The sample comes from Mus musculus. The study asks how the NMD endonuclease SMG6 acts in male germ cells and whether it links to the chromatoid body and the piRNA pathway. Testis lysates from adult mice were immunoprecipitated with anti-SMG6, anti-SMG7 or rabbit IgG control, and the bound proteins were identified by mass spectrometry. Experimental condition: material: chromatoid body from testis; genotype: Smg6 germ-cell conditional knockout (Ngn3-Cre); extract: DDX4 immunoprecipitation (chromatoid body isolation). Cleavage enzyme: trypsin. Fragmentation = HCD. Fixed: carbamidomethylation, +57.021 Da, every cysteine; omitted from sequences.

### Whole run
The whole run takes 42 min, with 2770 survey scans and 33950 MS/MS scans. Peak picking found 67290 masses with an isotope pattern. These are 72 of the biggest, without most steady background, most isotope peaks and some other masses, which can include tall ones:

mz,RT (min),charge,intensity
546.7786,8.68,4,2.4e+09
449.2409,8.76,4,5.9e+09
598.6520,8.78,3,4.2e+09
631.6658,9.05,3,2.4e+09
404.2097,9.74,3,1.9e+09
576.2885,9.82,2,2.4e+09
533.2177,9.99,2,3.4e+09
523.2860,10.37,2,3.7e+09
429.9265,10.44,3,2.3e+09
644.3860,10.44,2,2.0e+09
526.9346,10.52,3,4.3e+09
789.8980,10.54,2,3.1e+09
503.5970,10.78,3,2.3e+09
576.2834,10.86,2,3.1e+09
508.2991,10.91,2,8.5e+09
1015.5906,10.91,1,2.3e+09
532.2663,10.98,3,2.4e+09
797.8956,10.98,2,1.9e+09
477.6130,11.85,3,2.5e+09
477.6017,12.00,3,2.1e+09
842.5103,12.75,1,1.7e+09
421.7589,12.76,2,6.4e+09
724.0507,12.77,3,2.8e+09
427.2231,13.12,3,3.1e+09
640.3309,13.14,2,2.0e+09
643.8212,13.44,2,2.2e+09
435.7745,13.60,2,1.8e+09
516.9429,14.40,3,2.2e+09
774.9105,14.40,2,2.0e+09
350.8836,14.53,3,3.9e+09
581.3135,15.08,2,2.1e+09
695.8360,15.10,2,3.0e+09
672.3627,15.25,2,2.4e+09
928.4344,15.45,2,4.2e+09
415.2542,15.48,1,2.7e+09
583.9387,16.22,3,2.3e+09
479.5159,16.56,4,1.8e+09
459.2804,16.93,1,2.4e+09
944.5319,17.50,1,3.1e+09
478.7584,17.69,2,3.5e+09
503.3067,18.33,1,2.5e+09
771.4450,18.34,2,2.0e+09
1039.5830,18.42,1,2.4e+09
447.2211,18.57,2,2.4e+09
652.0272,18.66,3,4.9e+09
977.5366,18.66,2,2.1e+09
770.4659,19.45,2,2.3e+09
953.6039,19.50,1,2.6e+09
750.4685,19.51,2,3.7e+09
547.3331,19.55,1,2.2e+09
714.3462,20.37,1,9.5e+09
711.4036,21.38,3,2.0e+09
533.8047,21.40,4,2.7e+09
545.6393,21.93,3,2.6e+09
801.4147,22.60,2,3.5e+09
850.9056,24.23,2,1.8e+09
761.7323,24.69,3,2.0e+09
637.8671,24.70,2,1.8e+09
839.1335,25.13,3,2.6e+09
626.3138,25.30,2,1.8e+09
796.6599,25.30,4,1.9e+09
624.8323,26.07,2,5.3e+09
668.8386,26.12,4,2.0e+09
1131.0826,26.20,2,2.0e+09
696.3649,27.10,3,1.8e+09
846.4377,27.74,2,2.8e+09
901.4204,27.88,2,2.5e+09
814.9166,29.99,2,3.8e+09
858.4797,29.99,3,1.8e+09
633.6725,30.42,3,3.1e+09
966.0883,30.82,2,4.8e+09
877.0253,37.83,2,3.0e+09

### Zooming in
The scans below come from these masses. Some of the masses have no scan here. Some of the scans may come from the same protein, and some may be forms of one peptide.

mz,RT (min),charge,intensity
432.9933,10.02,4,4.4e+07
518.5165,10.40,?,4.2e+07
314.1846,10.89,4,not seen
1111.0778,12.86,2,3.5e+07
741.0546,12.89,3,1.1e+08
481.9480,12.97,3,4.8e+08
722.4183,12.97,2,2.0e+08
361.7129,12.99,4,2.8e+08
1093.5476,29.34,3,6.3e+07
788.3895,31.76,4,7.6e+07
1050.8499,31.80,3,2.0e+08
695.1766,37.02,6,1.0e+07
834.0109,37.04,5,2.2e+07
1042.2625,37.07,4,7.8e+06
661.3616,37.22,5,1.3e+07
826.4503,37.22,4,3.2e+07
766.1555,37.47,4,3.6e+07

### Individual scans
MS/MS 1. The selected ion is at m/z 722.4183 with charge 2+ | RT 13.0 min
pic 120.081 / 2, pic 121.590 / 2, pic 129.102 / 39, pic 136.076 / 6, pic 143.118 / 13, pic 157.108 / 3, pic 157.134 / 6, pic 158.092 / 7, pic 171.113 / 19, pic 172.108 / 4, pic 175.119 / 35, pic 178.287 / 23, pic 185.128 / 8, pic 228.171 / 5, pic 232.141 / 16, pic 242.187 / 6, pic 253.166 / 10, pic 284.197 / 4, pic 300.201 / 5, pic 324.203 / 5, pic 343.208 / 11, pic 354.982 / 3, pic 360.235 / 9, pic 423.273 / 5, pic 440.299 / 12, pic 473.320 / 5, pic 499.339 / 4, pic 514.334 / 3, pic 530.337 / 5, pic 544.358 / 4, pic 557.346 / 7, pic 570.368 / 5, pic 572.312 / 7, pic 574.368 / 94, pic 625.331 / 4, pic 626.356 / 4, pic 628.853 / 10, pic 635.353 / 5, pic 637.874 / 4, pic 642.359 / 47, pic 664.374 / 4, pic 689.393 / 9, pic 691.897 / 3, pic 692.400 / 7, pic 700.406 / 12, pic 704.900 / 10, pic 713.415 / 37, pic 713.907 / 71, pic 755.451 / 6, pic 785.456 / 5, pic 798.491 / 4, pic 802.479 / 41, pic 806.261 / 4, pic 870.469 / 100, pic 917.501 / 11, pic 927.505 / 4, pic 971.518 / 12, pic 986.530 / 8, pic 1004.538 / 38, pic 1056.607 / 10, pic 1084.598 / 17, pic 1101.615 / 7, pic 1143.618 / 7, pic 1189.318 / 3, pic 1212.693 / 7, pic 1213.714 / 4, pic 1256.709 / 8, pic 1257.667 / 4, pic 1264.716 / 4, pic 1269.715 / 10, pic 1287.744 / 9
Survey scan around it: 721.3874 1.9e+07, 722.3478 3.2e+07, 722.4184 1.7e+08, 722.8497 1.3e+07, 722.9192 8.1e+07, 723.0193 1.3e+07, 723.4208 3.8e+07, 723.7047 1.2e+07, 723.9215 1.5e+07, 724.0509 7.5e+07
First choice: VALRSDLDTLKGR - 99%
Fragment matches: a2+ at 143.118 | y1-H2O+ at 157.108 | internal-AL-CO at 157.134 | y1-NH3+ at 158.092 | b2+ at 171.113 | y1+ at 175.119 | internal-AL at 185.128 | y2+ at 232.141 | internal-LK at 242.187 | b3+ at 284.197 | y3-NH3+ at 343.208 | y3+ at 360.235 | b4-NH3+ at 423.273 | b4+ at 440.299 | y4+ at 473.320 | y5-NH3+ at 557.346 | y10-NH3++ at 572.312 | y5+ at 574.368 | b6-NH3+ at 625.331 | b12-H2O++ at 626.356 | y11-NH3++ at 628.853 | b6+ at 642.359 | y12-NH3++ at 664.374 | y6+ at 689.393 | p-H2O++ at 713.415 | p-NH3++ at 713.907 | y7-NH3+ at 785.456 | y7+ at 802.479 | b8+ at 870.469 | y8+ at 917.501 | b9+ at 971.518 | y9-H2O+ at 986.530 | y9+ at 1004.538 | a10+ at 1056.607 | b10+ at 1084.598 | y10-NH3+ at 1143.618 | b11+ at 1212.693 | y11-NH3+ at 1256.709 | b12+ at 1269.715

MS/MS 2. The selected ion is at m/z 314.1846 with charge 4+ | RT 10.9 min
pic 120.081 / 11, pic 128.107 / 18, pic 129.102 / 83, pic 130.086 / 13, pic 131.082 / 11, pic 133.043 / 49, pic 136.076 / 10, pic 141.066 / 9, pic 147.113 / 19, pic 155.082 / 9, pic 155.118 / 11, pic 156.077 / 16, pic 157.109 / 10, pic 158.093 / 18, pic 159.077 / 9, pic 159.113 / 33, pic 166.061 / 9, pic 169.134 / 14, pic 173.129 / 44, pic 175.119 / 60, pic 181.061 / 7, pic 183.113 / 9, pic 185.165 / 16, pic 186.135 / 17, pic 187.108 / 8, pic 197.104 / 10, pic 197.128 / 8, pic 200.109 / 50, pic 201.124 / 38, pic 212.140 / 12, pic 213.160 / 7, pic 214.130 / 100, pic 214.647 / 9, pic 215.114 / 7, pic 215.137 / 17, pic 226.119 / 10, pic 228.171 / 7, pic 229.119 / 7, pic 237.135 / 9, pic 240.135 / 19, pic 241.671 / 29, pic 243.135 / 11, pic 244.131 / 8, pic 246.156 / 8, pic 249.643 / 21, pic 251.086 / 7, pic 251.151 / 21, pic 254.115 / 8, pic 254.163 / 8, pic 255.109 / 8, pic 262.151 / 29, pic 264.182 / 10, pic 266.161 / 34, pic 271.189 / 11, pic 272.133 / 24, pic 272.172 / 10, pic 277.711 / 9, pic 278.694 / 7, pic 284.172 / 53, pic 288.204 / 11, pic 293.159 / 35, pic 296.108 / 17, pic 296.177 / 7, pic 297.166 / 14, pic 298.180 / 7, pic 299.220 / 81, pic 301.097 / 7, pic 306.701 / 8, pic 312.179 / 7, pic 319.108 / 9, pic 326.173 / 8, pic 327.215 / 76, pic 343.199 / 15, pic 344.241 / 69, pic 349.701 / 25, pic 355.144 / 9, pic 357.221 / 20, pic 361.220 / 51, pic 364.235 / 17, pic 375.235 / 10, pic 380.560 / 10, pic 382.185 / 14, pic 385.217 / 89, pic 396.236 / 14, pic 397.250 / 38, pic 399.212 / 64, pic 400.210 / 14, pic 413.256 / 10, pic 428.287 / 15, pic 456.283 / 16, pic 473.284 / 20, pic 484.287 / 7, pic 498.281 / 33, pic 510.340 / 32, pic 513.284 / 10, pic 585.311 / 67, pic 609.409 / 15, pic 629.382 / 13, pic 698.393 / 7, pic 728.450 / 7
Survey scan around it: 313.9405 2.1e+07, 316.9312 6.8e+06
First choice: RGLCGTVLIHK - 99%
Fragment matches: y1-H2O+ at 129.102 | y1-NH3+ at 130.086 | immonium C(cam) at 133.043 | y1+ at 147.113 | a2+ at 186.135 | b2-NH3+ at 197.104 | b2+ at 214.130 | y2-H2O+ at 266.161 | y2+ at 284.172 | a3+ at 299.220 | internal-CGT-H2O at 301.097 | internal-CGT at 319.108 | b3+ at 327.215 | internal-LIH at 364.235 | y7-H2O++ at 375.235 | y4+ at 510.340 | y5+ at 609.409

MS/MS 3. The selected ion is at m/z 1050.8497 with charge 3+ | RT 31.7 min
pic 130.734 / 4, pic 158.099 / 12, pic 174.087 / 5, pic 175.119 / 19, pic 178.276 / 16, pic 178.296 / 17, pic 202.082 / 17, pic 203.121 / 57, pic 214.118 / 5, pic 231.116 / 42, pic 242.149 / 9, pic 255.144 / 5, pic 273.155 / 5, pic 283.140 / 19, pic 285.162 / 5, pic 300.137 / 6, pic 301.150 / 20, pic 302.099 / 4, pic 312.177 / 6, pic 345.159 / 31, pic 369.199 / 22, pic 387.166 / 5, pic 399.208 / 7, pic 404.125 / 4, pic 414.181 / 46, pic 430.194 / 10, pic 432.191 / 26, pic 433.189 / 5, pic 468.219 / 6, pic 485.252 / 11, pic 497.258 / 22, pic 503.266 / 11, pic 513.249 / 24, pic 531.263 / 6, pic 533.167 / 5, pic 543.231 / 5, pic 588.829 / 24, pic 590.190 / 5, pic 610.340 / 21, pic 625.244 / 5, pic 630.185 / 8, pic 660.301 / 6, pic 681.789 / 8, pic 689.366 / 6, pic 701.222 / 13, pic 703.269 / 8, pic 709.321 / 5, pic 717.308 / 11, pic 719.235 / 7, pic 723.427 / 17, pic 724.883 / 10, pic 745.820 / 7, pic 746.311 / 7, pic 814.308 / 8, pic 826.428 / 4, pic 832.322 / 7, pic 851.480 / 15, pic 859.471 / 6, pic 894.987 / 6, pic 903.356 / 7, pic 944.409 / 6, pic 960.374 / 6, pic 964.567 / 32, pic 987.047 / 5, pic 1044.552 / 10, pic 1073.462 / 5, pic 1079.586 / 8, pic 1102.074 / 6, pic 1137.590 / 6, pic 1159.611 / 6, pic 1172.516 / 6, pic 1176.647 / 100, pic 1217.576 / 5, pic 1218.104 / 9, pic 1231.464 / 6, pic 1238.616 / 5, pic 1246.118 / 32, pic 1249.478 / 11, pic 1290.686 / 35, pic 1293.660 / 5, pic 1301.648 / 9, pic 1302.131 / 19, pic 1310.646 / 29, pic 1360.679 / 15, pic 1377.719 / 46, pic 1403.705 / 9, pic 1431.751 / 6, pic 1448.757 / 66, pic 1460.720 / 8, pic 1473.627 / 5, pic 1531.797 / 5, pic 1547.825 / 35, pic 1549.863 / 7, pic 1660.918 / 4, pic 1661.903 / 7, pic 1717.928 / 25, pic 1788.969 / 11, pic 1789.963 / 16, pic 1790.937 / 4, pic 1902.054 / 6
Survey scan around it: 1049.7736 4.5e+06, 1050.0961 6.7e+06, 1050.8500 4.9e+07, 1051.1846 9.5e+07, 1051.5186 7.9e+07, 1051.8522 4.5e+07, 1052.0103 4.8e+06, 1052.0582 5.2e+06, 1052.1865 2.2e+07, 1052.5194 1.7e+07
First choice: MVNSVEGCADDALAGLVASNPDLQLLQGHR - 99%
Fragment matches: internal-NS-CO at 174.087 | y1+ at 175.119 | internal-NS at 202.082 | a2+ at 203.121 | internal-VN at 214.118 | b2+ at 231.116 | internal-LQ at 242.149 | internal-VNS-H2O at 283.140 | internal-VNS at 301.150 | internal-ADD at 302.099 | y2+ at 312.177 | b3+ at 345.159 | y3+ at 369.199 | internal-GCAD at 404.125 | b4-H2O+ at 414.181 | internal-NSVE at 430.194 | b4+ at 432.191 | y4+ at 497.258 | a5+ at 503.266 | b5-H2O+ at 513.249 | b5+ at 531.263 | y10++ at 588.829 | y5+ at 610.340 | b6+ at 660.301 | y12++ at 689.366 | y6+ at 723.427 | y13++ at 724.883 | y7+ at 851.480 | y16++ at 859.471 | y17++ at 894.987 | y8+ at 964.567 | y19++ at 987.047 | y20++ at 1044.552 | y9+ at 1079.586 | y21++ at 1102.074 | y22++ at 1137.590 | y10-NH3+ at 1159.611 | y10+ at 1176.647 | b12-H2O+ at 1231.464 | y24++ at 1246.118 | b12+ at 1249.478 | y11+ at 1290.686 | y25-H2O++ at 1301.648 | y25-NH3++ at 1302.131 | y25++ at 1310.646 | y12+ at 1377.719 | y13+ at 1448.757 | y28++ at 1460.720 | y14+ at 1547.825 | y15+ at 1660.918 | y16+ at 1717.928 | y17+ at 1788.969 | y17+ isotope at 1789.963 | y18+ at 1902.054

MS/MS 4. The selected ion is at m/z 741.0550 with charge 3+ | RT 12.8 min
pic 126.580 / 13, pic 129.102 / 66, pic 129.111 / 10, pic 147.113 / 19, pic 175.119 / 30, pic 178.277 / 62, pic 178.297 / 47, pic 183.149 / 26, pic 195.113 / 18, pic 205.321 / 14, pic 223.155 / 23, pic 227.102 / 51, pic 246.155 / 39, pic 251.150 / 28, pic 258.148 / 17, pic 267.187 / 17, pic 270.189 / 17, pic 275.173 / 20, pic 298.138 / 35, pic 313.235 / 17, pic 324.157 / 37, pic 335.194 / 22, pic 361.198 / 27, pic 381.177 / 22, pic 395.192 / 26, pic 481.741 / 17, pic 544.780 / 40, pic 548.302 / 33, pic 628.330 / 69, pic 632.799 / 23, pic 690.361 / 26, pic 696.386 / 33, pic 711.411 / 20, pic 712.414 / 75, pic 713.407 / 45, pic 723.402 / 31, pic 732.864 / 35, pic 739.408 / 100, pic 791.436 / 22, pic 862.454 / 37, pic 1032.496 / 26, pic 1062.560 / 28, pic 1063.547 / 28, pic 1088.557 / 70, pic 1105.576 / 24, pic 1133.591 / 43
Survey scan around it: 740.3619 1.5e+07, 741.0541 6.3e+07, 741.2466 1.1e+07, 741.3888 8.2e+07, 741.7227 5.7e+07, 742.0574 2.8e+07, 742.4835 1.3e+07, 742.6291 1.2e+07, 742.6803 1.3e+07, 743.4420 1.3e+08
First choice: IRAAPTEPPEAPEATAAGGVTSK - 90%
Fragment matches: y1-H2O+ at 129.102 | y1+ at 147.113 | b5-H2O++ at 246.155 | b2+ at 270.189 | internal-PEA at 298.138 | a3+ at 313.235 | internal-EPP at 324.157 | y3+ at 335.194 | b7-H2O++ at 361.198 | internal-PPEA at 395.192 | y12++ at 544.780 | y6+ at 548.302 | a7+ at 711.411 | y16-H2O++ at 732.864 | b7+ at 739.408 | y9+ at 791.436 | y10+ at 862.454 | b10+ at 1062.560 | y12+ at 1088.557 | b11+ at 1133.591

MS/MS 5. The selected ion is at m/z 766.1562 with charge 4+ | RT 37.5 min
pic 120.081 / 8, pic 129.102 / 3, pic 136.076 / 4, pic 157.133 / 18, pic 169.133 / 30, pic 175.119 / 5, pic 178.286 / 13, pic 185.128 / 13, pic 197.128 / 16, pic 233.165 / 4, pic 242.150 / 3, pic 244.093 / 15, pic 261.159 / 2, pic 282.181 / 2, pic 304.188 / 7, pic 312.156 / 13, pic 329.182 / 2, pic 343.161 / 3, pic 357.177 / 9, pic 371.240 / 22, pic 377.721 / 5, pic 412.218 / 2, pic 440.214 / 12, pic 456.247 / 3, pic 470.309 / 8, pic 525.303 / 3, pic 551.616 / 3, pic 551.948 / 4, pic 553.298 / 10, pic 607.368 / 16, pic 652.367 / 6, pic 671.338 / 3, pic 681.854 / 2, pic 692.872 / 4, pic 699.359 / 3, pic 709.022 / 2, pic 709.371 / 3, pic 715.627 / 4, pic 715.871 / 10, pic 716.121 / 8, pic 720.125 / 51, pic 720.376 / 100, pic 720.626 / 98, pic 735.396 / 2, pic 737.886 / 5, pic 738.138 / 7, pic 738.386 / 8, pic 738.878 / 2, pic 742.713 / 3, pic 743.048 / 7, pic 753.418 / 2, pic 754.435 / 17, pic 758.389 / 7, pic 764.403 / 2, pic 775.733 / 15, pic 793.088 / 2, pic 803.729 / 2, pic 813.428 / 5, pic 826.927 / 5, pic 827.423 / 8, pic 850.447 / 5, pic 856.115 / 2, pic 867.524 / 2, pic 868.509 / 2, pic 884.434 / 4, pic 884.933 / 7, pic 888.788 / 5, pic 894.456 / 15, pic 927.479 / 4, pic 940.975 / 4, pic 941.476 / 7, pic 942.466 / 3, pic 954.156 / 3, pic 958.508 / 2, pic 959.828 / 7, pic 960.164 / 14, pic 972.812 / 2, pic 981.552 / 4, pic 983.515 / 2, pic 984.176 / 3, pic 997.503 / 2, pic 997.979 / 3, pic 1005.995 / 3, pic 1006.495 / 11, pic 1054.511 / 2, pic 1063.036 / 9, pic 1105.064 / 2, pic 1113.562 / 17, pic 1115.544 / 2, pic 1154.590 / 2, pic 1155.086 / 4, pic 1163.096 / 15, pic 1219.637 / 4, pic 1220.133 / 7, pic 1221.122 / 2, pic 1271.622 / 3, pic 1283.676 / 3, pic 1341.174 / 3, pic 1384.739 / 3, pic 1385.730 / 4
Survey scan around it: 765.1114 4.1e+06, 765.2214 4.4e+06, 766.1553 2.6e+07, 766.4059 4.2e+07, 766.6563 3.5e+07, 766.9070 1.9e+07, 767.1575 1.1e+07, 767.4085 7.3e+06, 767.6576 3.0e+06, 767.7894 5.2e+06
First choice: IAPVDQIVTLMLDHMTNTSNIFHVPVR - 99%
Fragment matches: immonium F at 120.081 | a2+ at 157.133 | y1+ at 175.119 | b2+ at 185.128 | b3+ at 282.181 | y5++ at 304.188 | internal-PVD at 312.156 | internal-VDQ at 343.161 | internal-DQI at 357.177 | y3+ at 371.240 | y6++ at 377.721 | internal-PVDQ at 440.214 | internal-VDQI at 456.247 | y4+ at 470.309 | y14+++ at 551.616 | y14+++ isotope at 551.948 | internal-PVDQI at 553.298 | y5+ at 607.368 | internal-PVDQIV at 652.367 | y17+++ at 671.338 | y12++ at 692.872 | y18+++ at 709.022 | y25++++ at 720.125 | y25++++ isotope at 720.376 | y25++++ 2nd isotope at 720.626 | y26++++ at 737.886 | y26++++ isotope at 738.138 | y26++++ 2nd isotope at 738.386 | y19+++ at 742.713 | y19+++ isotope at 743.048 | y6+ at 754.435 | y13++ at 758.389 | y20+++ at 775.733 | y21+++ at 813.428 | y14++ at 826.927 | y14++ isotope at 827.423 | y22+++ at 856.115 | y7+ at 867.524 | y15++ at 884.434 | y15++ isotope at 884.933 | y23+++ at 894.456 | y24+++ at 927.479 | y16++ at 940.975 | y16++ isotope at 941.476 | y25+++ at 959.828 | y25+++ isotope at 960.164 | y26+++ at 983.515 | b18++ at 997.503 | y17-NH3++ at 997.979 | y17++ at 1006.495 | y18++ at 1063.036 | y19++ at 1113.562 | b21++ at 1154.590 | b21++ isotope at 1155.086 | y20++ at 1163.096 | y21++ at 1219.637 | y21++ isotope at 1220.133 | y11+ at 1283.676 | y23++ at 1341.174 | y12+ at 1384.739 | y12+ isotope at 1385.730

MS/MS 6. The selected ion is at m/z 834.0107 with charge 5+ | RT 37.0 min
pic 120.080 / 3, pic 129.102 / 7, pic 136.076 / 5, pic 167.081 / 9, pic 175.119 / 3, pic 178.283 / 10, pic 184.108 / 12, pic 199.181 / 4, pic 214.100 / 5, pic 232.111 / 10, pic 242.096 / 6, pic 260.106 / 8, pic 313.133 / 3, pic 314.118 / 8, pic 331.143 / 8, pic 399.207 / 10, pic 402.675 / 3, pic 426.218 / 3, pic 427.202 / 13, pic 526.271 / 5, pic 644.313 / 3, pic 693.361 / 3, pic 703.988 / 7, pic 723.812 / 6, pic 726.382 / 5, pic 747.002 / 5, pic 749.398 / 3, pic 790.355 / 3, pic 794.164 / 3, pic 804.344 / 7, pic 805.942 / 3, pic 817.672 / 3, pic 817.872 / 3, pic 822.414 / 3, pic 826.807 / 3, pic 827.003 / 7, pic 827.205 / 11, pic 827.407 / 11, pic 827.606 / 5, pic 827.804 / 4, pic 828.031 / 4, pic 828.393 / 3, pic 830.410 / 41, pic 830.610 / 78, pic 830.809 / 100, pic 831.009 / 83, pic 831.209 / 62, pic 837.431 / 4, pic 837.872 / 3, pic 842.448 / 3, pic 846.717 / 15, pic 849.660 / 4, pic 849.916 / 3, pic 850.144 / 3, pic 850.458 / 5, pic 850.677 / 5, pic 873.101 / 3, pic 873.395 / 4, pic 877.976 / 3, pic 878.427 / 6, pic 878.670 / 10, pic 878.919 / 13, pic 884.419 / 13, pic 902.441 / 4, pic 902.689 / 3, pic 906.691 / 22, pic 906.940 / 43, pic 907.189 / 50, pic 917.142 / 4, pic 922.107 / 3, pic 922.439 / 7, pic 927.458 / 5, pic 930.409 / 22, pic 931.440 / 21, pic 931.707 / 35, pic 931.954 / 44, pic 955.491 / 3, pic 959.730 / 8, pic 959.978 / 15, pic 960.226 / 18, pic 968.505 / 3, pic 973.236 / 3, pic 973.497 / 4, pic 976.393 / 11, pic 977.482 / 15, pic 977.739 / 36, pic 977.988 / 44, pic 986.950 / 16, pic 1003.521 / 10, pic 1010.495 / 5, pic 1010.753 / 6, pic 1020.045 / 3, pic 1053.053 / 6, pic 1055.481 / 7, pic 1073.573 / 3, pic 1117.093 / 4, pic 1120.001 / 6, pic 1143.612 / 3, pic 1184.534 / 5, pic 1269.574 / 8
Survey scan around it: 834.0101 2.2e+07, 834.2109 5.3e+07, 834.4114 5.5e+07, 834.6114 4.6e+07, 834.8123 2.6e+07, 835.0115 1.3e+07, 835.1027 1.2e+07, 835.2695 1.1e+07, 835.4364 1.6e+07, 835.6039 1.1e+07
First choice: QMALVLDRICTTLIGLEEHLNALDRAAGDGDCGSTHSR - 90%
Fragment matches: y1+ at 175.119 | a2+ at 232.111 | b2-H2O+ at 242.096 | b2+ at 260.106 | b3-H2O+ at 313.133 | b3-NH3+ at 314.118 | b3+ at 331.143 | y3+ at 399.207 | y7++ at 402.675 | b4-H2O+ at 426.218 | b4-NH3+ at 427.202 | b5-NH3+ at 526.271 | y6+ at 644.313 | y20+++ at 703.988 | y14++ at 723.812 | y21+++ at 747.002 | b13-H2O++ at 749.398 | y7+ at 804.344 | b14-H2O++ at 805.942 | p-H2O^5 at 830.410 | p-NH3^5 at 830.610 | p-NH3^5 isotope at 830.809 | p-NH3^5 2nd isotope at 831.009 | p-NH3^5 3rd isotope at 831.209 | y16++ at 837.872 | y24+++ at 846.717 | y17++ at 873.395 | y25+++ at 884.419 | y26+++ at 922.107 | y26+++ isotope at 922.439 | y18++ at 930.409 | y9+ at 976.393 | y19++ at 986.950 | b18-H2O++ at 1020.045 | y20++ at 1055.481 | y21++ at 1120.001 | y22++ at 1184.534 | y24++ at 1269.574

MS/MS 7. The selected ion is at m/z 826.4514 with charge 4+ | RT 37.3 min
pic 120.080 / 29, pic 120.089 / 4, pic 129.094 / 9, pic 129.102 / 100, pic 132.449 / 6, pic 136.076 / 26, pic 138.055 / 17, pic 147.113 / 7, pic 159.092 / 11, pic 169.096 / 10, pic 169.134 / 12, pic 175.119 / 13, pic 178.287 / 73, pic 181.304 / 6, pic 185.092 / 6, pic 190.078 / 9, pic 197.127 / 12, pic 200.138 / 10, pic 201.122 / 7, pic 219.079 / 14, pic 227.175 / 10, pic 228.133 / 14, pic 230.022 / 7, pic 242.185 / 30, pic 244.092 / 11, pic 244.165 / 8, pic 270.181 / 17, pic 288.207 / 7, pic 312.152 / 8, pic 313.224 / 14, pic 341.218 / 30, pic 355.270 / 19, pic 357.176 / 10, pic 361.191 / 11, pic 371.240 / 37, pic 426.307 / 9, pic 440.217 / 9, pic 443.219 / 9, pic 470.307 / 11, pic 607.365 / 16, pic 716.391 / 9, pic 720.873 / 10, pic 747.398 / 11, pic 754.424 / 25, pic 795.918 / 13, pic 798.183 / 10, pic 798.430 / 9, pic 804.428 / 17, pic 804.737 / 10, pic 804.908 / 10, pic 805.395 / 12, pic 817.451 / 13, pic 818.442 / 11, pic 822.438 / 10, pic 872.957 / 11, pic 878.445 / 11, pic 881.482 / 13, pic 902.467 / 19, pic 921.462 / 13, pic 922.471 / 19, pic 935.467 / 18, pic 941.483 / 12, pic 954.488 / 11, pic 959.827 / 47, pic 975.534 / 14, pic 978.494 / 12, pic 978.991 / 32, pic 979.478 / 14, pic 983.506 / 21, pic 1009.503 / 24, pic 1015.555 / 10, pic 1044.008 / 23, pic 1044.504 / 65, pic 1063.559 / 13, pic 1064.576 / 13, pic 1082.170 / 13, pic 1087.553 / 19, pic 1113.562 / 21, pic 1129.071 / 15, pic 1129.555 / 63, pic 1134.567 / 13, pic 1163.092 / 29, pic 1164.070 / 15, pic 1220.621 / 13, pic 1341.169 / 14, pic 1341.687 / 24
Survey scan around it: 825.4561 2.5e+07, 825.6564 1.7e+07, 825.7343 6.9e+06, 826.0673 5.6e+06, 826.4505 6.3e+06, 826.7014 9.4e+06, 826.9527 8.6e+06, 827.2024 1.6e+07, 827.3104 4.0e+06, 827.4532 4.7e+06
Compared with scan 5, the neutral mass is about 241.18 Da heavier. Shared peaks include scan 5's y4+, y5+, y6+, y19++, y20++, y23++, y25+++ and y26+++. Moved by the same mass: scan 5's b2+ to 426.307 (b4+ here).
First choice: IKIAPVDQIVTLMLDHMTNTSNIFHVPVR - 90%
Fragment matches: immonium F at 120.080 | b3-H2O++ at 169.134 | y1+ at 175.119 | b2+ at 242.185 | internal-PVD at 312.152 | internal-KIA at 313.224 | internal-QIV at 341.218 | b3+ at 355.270 | internal-DQI at 357.176 | y3+ at 371.240 | b4+ at 426.307 | y4+ at 470.307 | y5+ at 607.365 | y6+ at 754.424 | y25+++ at 959.827 | y26+++ at 983.506 | y19++ at 1113.562 | y20++ at 1163.092 | y23++ at 1341.169

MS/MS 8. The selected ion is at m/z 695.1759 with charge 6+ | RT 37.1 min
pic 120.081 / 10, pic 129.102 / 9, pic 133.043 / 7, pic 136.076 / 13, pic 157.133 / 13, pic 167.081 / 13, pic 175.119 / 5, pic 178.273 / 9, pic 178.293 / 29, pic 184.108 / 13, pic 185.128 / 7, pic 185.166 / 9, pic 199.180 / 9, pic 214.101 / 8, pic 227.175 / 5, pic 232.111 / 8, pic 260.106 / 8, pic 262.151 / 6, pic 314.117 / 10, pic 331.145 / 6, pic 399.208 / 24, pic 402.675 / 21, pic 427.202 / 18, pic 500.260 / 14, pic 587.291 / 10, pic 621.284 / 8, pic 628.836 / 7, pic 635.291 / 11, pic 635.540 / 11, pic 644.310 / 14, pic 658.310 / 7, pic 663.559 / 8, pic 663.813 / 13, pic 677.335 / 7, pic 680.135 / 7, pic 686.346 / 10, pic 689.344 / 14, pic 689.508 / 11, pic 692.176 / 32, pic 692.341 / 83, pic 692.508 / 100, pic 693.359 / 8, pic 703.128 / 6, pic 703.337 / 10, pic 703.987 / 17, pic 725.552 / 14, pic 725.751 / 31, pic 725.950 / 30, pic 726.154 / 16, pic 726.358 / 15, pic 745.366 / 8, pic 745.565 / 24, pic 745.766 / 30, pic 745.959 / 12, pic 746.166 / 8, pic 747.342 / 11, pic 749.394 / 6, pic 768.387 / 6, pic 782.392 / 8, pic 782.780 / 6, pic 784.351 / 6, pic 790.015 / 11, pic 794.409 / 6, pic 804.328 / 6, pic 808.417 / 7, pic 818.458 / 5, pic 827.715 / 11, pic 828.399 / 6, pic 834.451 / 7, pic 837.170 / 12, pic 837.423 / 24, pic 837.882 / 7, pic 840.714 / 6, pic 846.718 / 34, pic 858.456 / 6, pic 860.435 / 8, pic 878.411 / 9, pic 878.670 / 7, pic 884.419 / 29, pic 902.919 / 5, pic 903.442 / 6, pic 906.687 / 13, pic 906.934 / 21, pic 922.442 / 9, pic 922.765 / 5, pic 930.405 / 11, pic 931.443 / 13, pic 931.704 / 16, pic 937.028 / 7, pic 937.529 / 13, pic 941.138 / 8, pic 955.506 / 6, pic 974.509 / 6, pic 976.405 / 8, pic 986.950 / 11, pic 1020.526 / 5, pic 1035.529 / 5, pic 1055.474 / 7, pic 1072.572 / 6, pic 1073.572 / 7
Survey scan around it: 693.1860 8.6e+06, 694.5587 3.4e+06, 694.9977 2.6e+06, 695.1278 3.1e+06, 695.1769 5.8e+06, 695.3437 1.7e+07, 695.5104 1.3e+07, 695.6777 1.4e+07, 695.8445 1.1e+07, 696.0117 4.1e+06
Same neutral mass as scan 6, in a different charge state and at about the same time. Recurring here: that scan's y7++, y9+, y18++, y19++, y20++, y20+++, y24+++ and y25+++.
First choice: QMALVLDRICTTLIGLEEHLNALDRAAGDGDCGSTHSR - 90%
Fragment matches: immonium C(cam) at 133.043 | y1+ at 175.119 | a2+ at 232.111 | b2+ at 260.106 | y2+ at 262.151 | b3-NH3+ at 314.117 | b3+ at 331.145 | y3+ at 399.208 | y7++ at 402.675 | b4-NH3+ at 427.202 | y4+ at 500.260 | y5+ at 587.291 | y6+ at 644.310 | y19+++ at 658.310 | p-H2O^6 at 692.176 | p-NH3^6 at 692.341 | p-NH3^6 isotope at 692.508 | b12-NH3++ at 693.359 | y20+++ at 703.987 | b13-H2O++ at 749.394 | y22+++ at 790.015 | y23+++ at 827.715 | b15-H2O++ at 834.451 | y24+++ at 846.718 | y25+++ at 884.419 | y18++ at 930.405 | b17-H2O++ at 955.506 | y9+ at 976.405 | y19++ at 986.950 | b18-NH3++ at 1020.526 | y20++ at 1055.474

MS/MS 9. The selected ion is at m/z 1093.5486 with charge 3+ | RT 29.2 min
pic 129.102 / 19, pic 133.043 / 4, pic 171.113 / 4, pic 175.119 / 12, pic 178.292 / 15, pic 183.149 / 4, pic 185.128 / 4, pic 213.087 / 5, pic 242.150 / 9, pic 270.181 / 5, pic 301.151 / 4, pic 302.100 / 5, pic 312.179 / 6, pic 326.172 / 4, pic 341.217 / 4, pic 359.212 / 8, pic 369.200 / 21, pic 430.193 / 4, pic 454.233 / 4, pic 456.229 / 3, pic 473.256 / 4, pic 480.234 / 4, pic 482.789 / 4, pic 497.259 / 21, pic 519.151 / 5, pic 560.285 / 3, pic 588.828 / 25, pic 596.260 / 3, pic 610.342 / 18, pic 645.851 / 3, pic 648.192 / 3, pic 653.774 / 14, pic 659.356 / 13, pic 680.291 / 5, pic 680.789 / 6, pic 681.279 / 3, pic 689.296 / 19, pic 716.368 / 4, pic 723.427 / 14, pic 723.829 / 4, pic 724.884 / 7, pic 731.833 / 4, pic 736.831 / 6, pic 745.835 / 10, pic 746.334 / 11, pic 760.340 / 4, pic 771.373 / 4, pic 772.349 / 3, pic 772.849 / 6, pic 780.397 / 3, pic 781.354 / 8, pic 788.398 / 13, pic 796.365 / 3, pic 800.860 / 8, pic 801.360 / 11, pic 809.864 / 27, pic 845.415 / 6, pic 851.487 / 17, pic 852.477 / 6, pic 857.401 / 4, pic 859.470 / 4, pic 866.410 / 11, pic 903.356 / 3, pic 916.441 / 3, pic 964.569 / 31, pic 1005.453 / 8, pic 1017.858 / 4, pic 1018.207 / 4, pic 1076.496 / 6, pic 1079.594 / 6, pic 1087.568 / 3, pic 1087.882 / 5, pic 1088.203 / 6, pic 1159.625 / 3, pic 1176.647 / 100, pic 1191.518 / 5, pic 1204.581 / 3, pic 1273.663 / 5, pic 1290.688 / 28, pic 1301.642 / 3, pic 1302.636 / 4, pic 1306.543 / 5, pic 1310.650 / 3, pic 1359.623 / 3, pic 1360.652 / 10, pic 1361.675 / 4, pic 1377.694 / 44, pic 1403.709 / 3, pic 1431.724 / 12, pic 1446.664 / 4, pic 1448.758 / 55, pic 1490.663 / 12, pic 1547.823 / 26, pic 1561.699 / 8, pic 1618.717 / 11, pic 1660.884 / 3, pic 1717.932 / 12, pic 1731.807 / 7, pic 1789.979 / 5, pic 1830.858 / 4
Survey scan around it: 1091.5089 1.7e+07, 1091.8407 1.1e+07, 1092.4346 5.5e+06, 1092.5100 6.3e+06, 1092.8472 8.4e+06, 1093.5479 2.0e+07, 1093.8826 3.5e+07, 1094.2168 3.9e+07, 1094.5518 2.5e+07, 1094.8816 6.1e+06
Compared with scan 3, the neutral mass is about 128.10 Da heavier. Recurring here: scan 3's y10++, y11+, y13+, y13++, y14+, y16+, y16++ and y25++. Shifted by that mass: that scan's b2+ to 359.212 (b3+ here), b3+ to 473.256 (b4+ here), b4+ to 560.285 (b5+ here), b5+ to 659.356 (b6+ here), b6+ to 788.398 (b7+ here).
First choice: KMVNSVEGCADDALAGLVASNPDLQLLQGHR - 99%
Fragment matches: immonium C(cam) at 133.043 | internal-GL at 171.113 | y1+ at 175.119 | internal-AL at 185.128 | internal-PD at 213.087 | internal-LQ at 242.150 | internal-GLV at 270.181 | internal-VNS at 301.151 | internal-ADD at 302.100 | y2+ at 312.179 | internal-PDL at 326.172 | internal-AGLV at 341.217 | b3+ at 359.212 | y3+ at 369.200 | internal-NSVE at 430.193 | internal-PDLQ at 454.233 | b4-NH3+ at 456.229 | b4+ at 473.256 | y4-NH3+ at 480.234 | y8++ at 482.789 | y4+ at 497.259 | b5+ at 560.285 | y10++ at 588.828 | b11++ at 596.260 | y5+ at 610.342 | y11++ at 645.851 | b12++ at 653.774 | b6+ at 659.356 | b13-H2O++ at 680.291 | b13-H2O++ isotope at 680.789 | b13++ at 689.296 | y13-NH3++ at 716.368 | y6+ at 723.427 | y13++ at 724.884 | b14-H2O++ at 736.831 | b14++ at 745.835 | b14++ isotope at 746.334 | b7-NH3+ at 771.373 | b15-H2O++ at 772.349 | b15-H2O++ isotope at 772.849 | b15++ at 781.354 | b7+ at 788.398 | b16-H2O++ at 800.860 | b16-NH3++ at 801.360 | b16++ at 809.864 | b8+ at 845.415 | y7+ at 851.487 | b17-H2O++ at 857.401 | y16++ at 859.470 | b17++ at 866.410 | y8+ at 964.569 | b9+ at 1005.453 | b10+ at 1076.496 | y9+ at 1079.594 | p-NH3+++ at 1087.882 | y10-NH3+ at 1159.625 | y10+ at 1176.647 | b11+ at 1191.518 | y11-NH3+ at 1273.663 | y11+ at 1290.688 | y25-H2O++ at 1301.642 | b12+ at 1306.543 | y25++ at 1310.650 | y27++ at 1403.709 | y13-NH3+ at 1431.724 | y13+ at 1448.758 | b14+ at 1490.663 | y14+ at 1547.823 | b15+ at 1561.699 | b16+ at 1618.717 | y16+ at 1717.932 | b17+ at 1731.807 | b18+ at 1830.858

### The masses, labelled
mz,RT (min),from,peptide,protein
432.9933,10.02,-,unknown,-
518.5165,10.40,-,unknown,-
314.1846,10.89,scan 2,RGLCGTVLIHK,Tkfc
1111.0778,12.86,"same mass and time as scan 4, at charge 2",IRAAPTEPPEAPEATAAGGVTSK,Tkfc
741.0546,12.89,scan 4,IRAAPTEPPEAPEATAAGGVTSK,Tkfc
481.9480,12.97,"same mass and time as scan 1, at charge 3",VALRSDLDTLKGR,Tkfc
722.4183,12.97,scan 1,VALRSDLDTLKGR,Tkfc
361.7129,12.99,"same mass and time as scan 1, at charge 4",VALRSDLDTLKGR,Tkfc
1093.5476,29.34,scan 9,KMVNSVEGCADDALAGLVASNPDLQLLQGHR,Tkfc
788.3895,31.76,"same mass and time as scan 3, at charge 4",MVNSVEGCADDALAGLVASNPDLQLLQGHR,Tkfc
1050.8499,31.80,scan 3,MVNSVEGCADDALAGLVASNPDLQLLQGHR,Tkfc
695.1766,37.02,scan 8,QMALVLDRICTTLIGLEEHLNALDRAAGDGDCGSTHSR,Tkfc
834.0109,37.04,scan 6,QMALVLDRICTTLIGLEEHLNALDRAAGDGDCGSTHSR,Tkfc
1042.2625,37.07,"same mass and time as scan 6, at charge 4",QMALVLDRICTTLIGLEEHLNALDRAAGDGDCGSTHSR,Tkfc
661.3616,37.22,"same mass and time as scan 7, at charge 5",IKIAPVDQIVTLMLDHMTNTSNIFHVPVR,Tkfc
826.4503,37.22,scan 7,IKIAPVDQIVTLMLDHMTNTSNIFHVPVR,Tkfc
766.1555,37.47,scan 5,IAPVDQIVTLMLDHMTNTSNIFHVPVR,Tkfc

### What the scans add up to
- Scans 1, 2, 3, 4, 5, 6, 7, 8 and 9: 8 peptides of Triokinase/FMN cyclase (Tkfc, Q8VC30). These scans cover residues 5-48, 152-162, 229-257 and 350-410 of its 578 residues.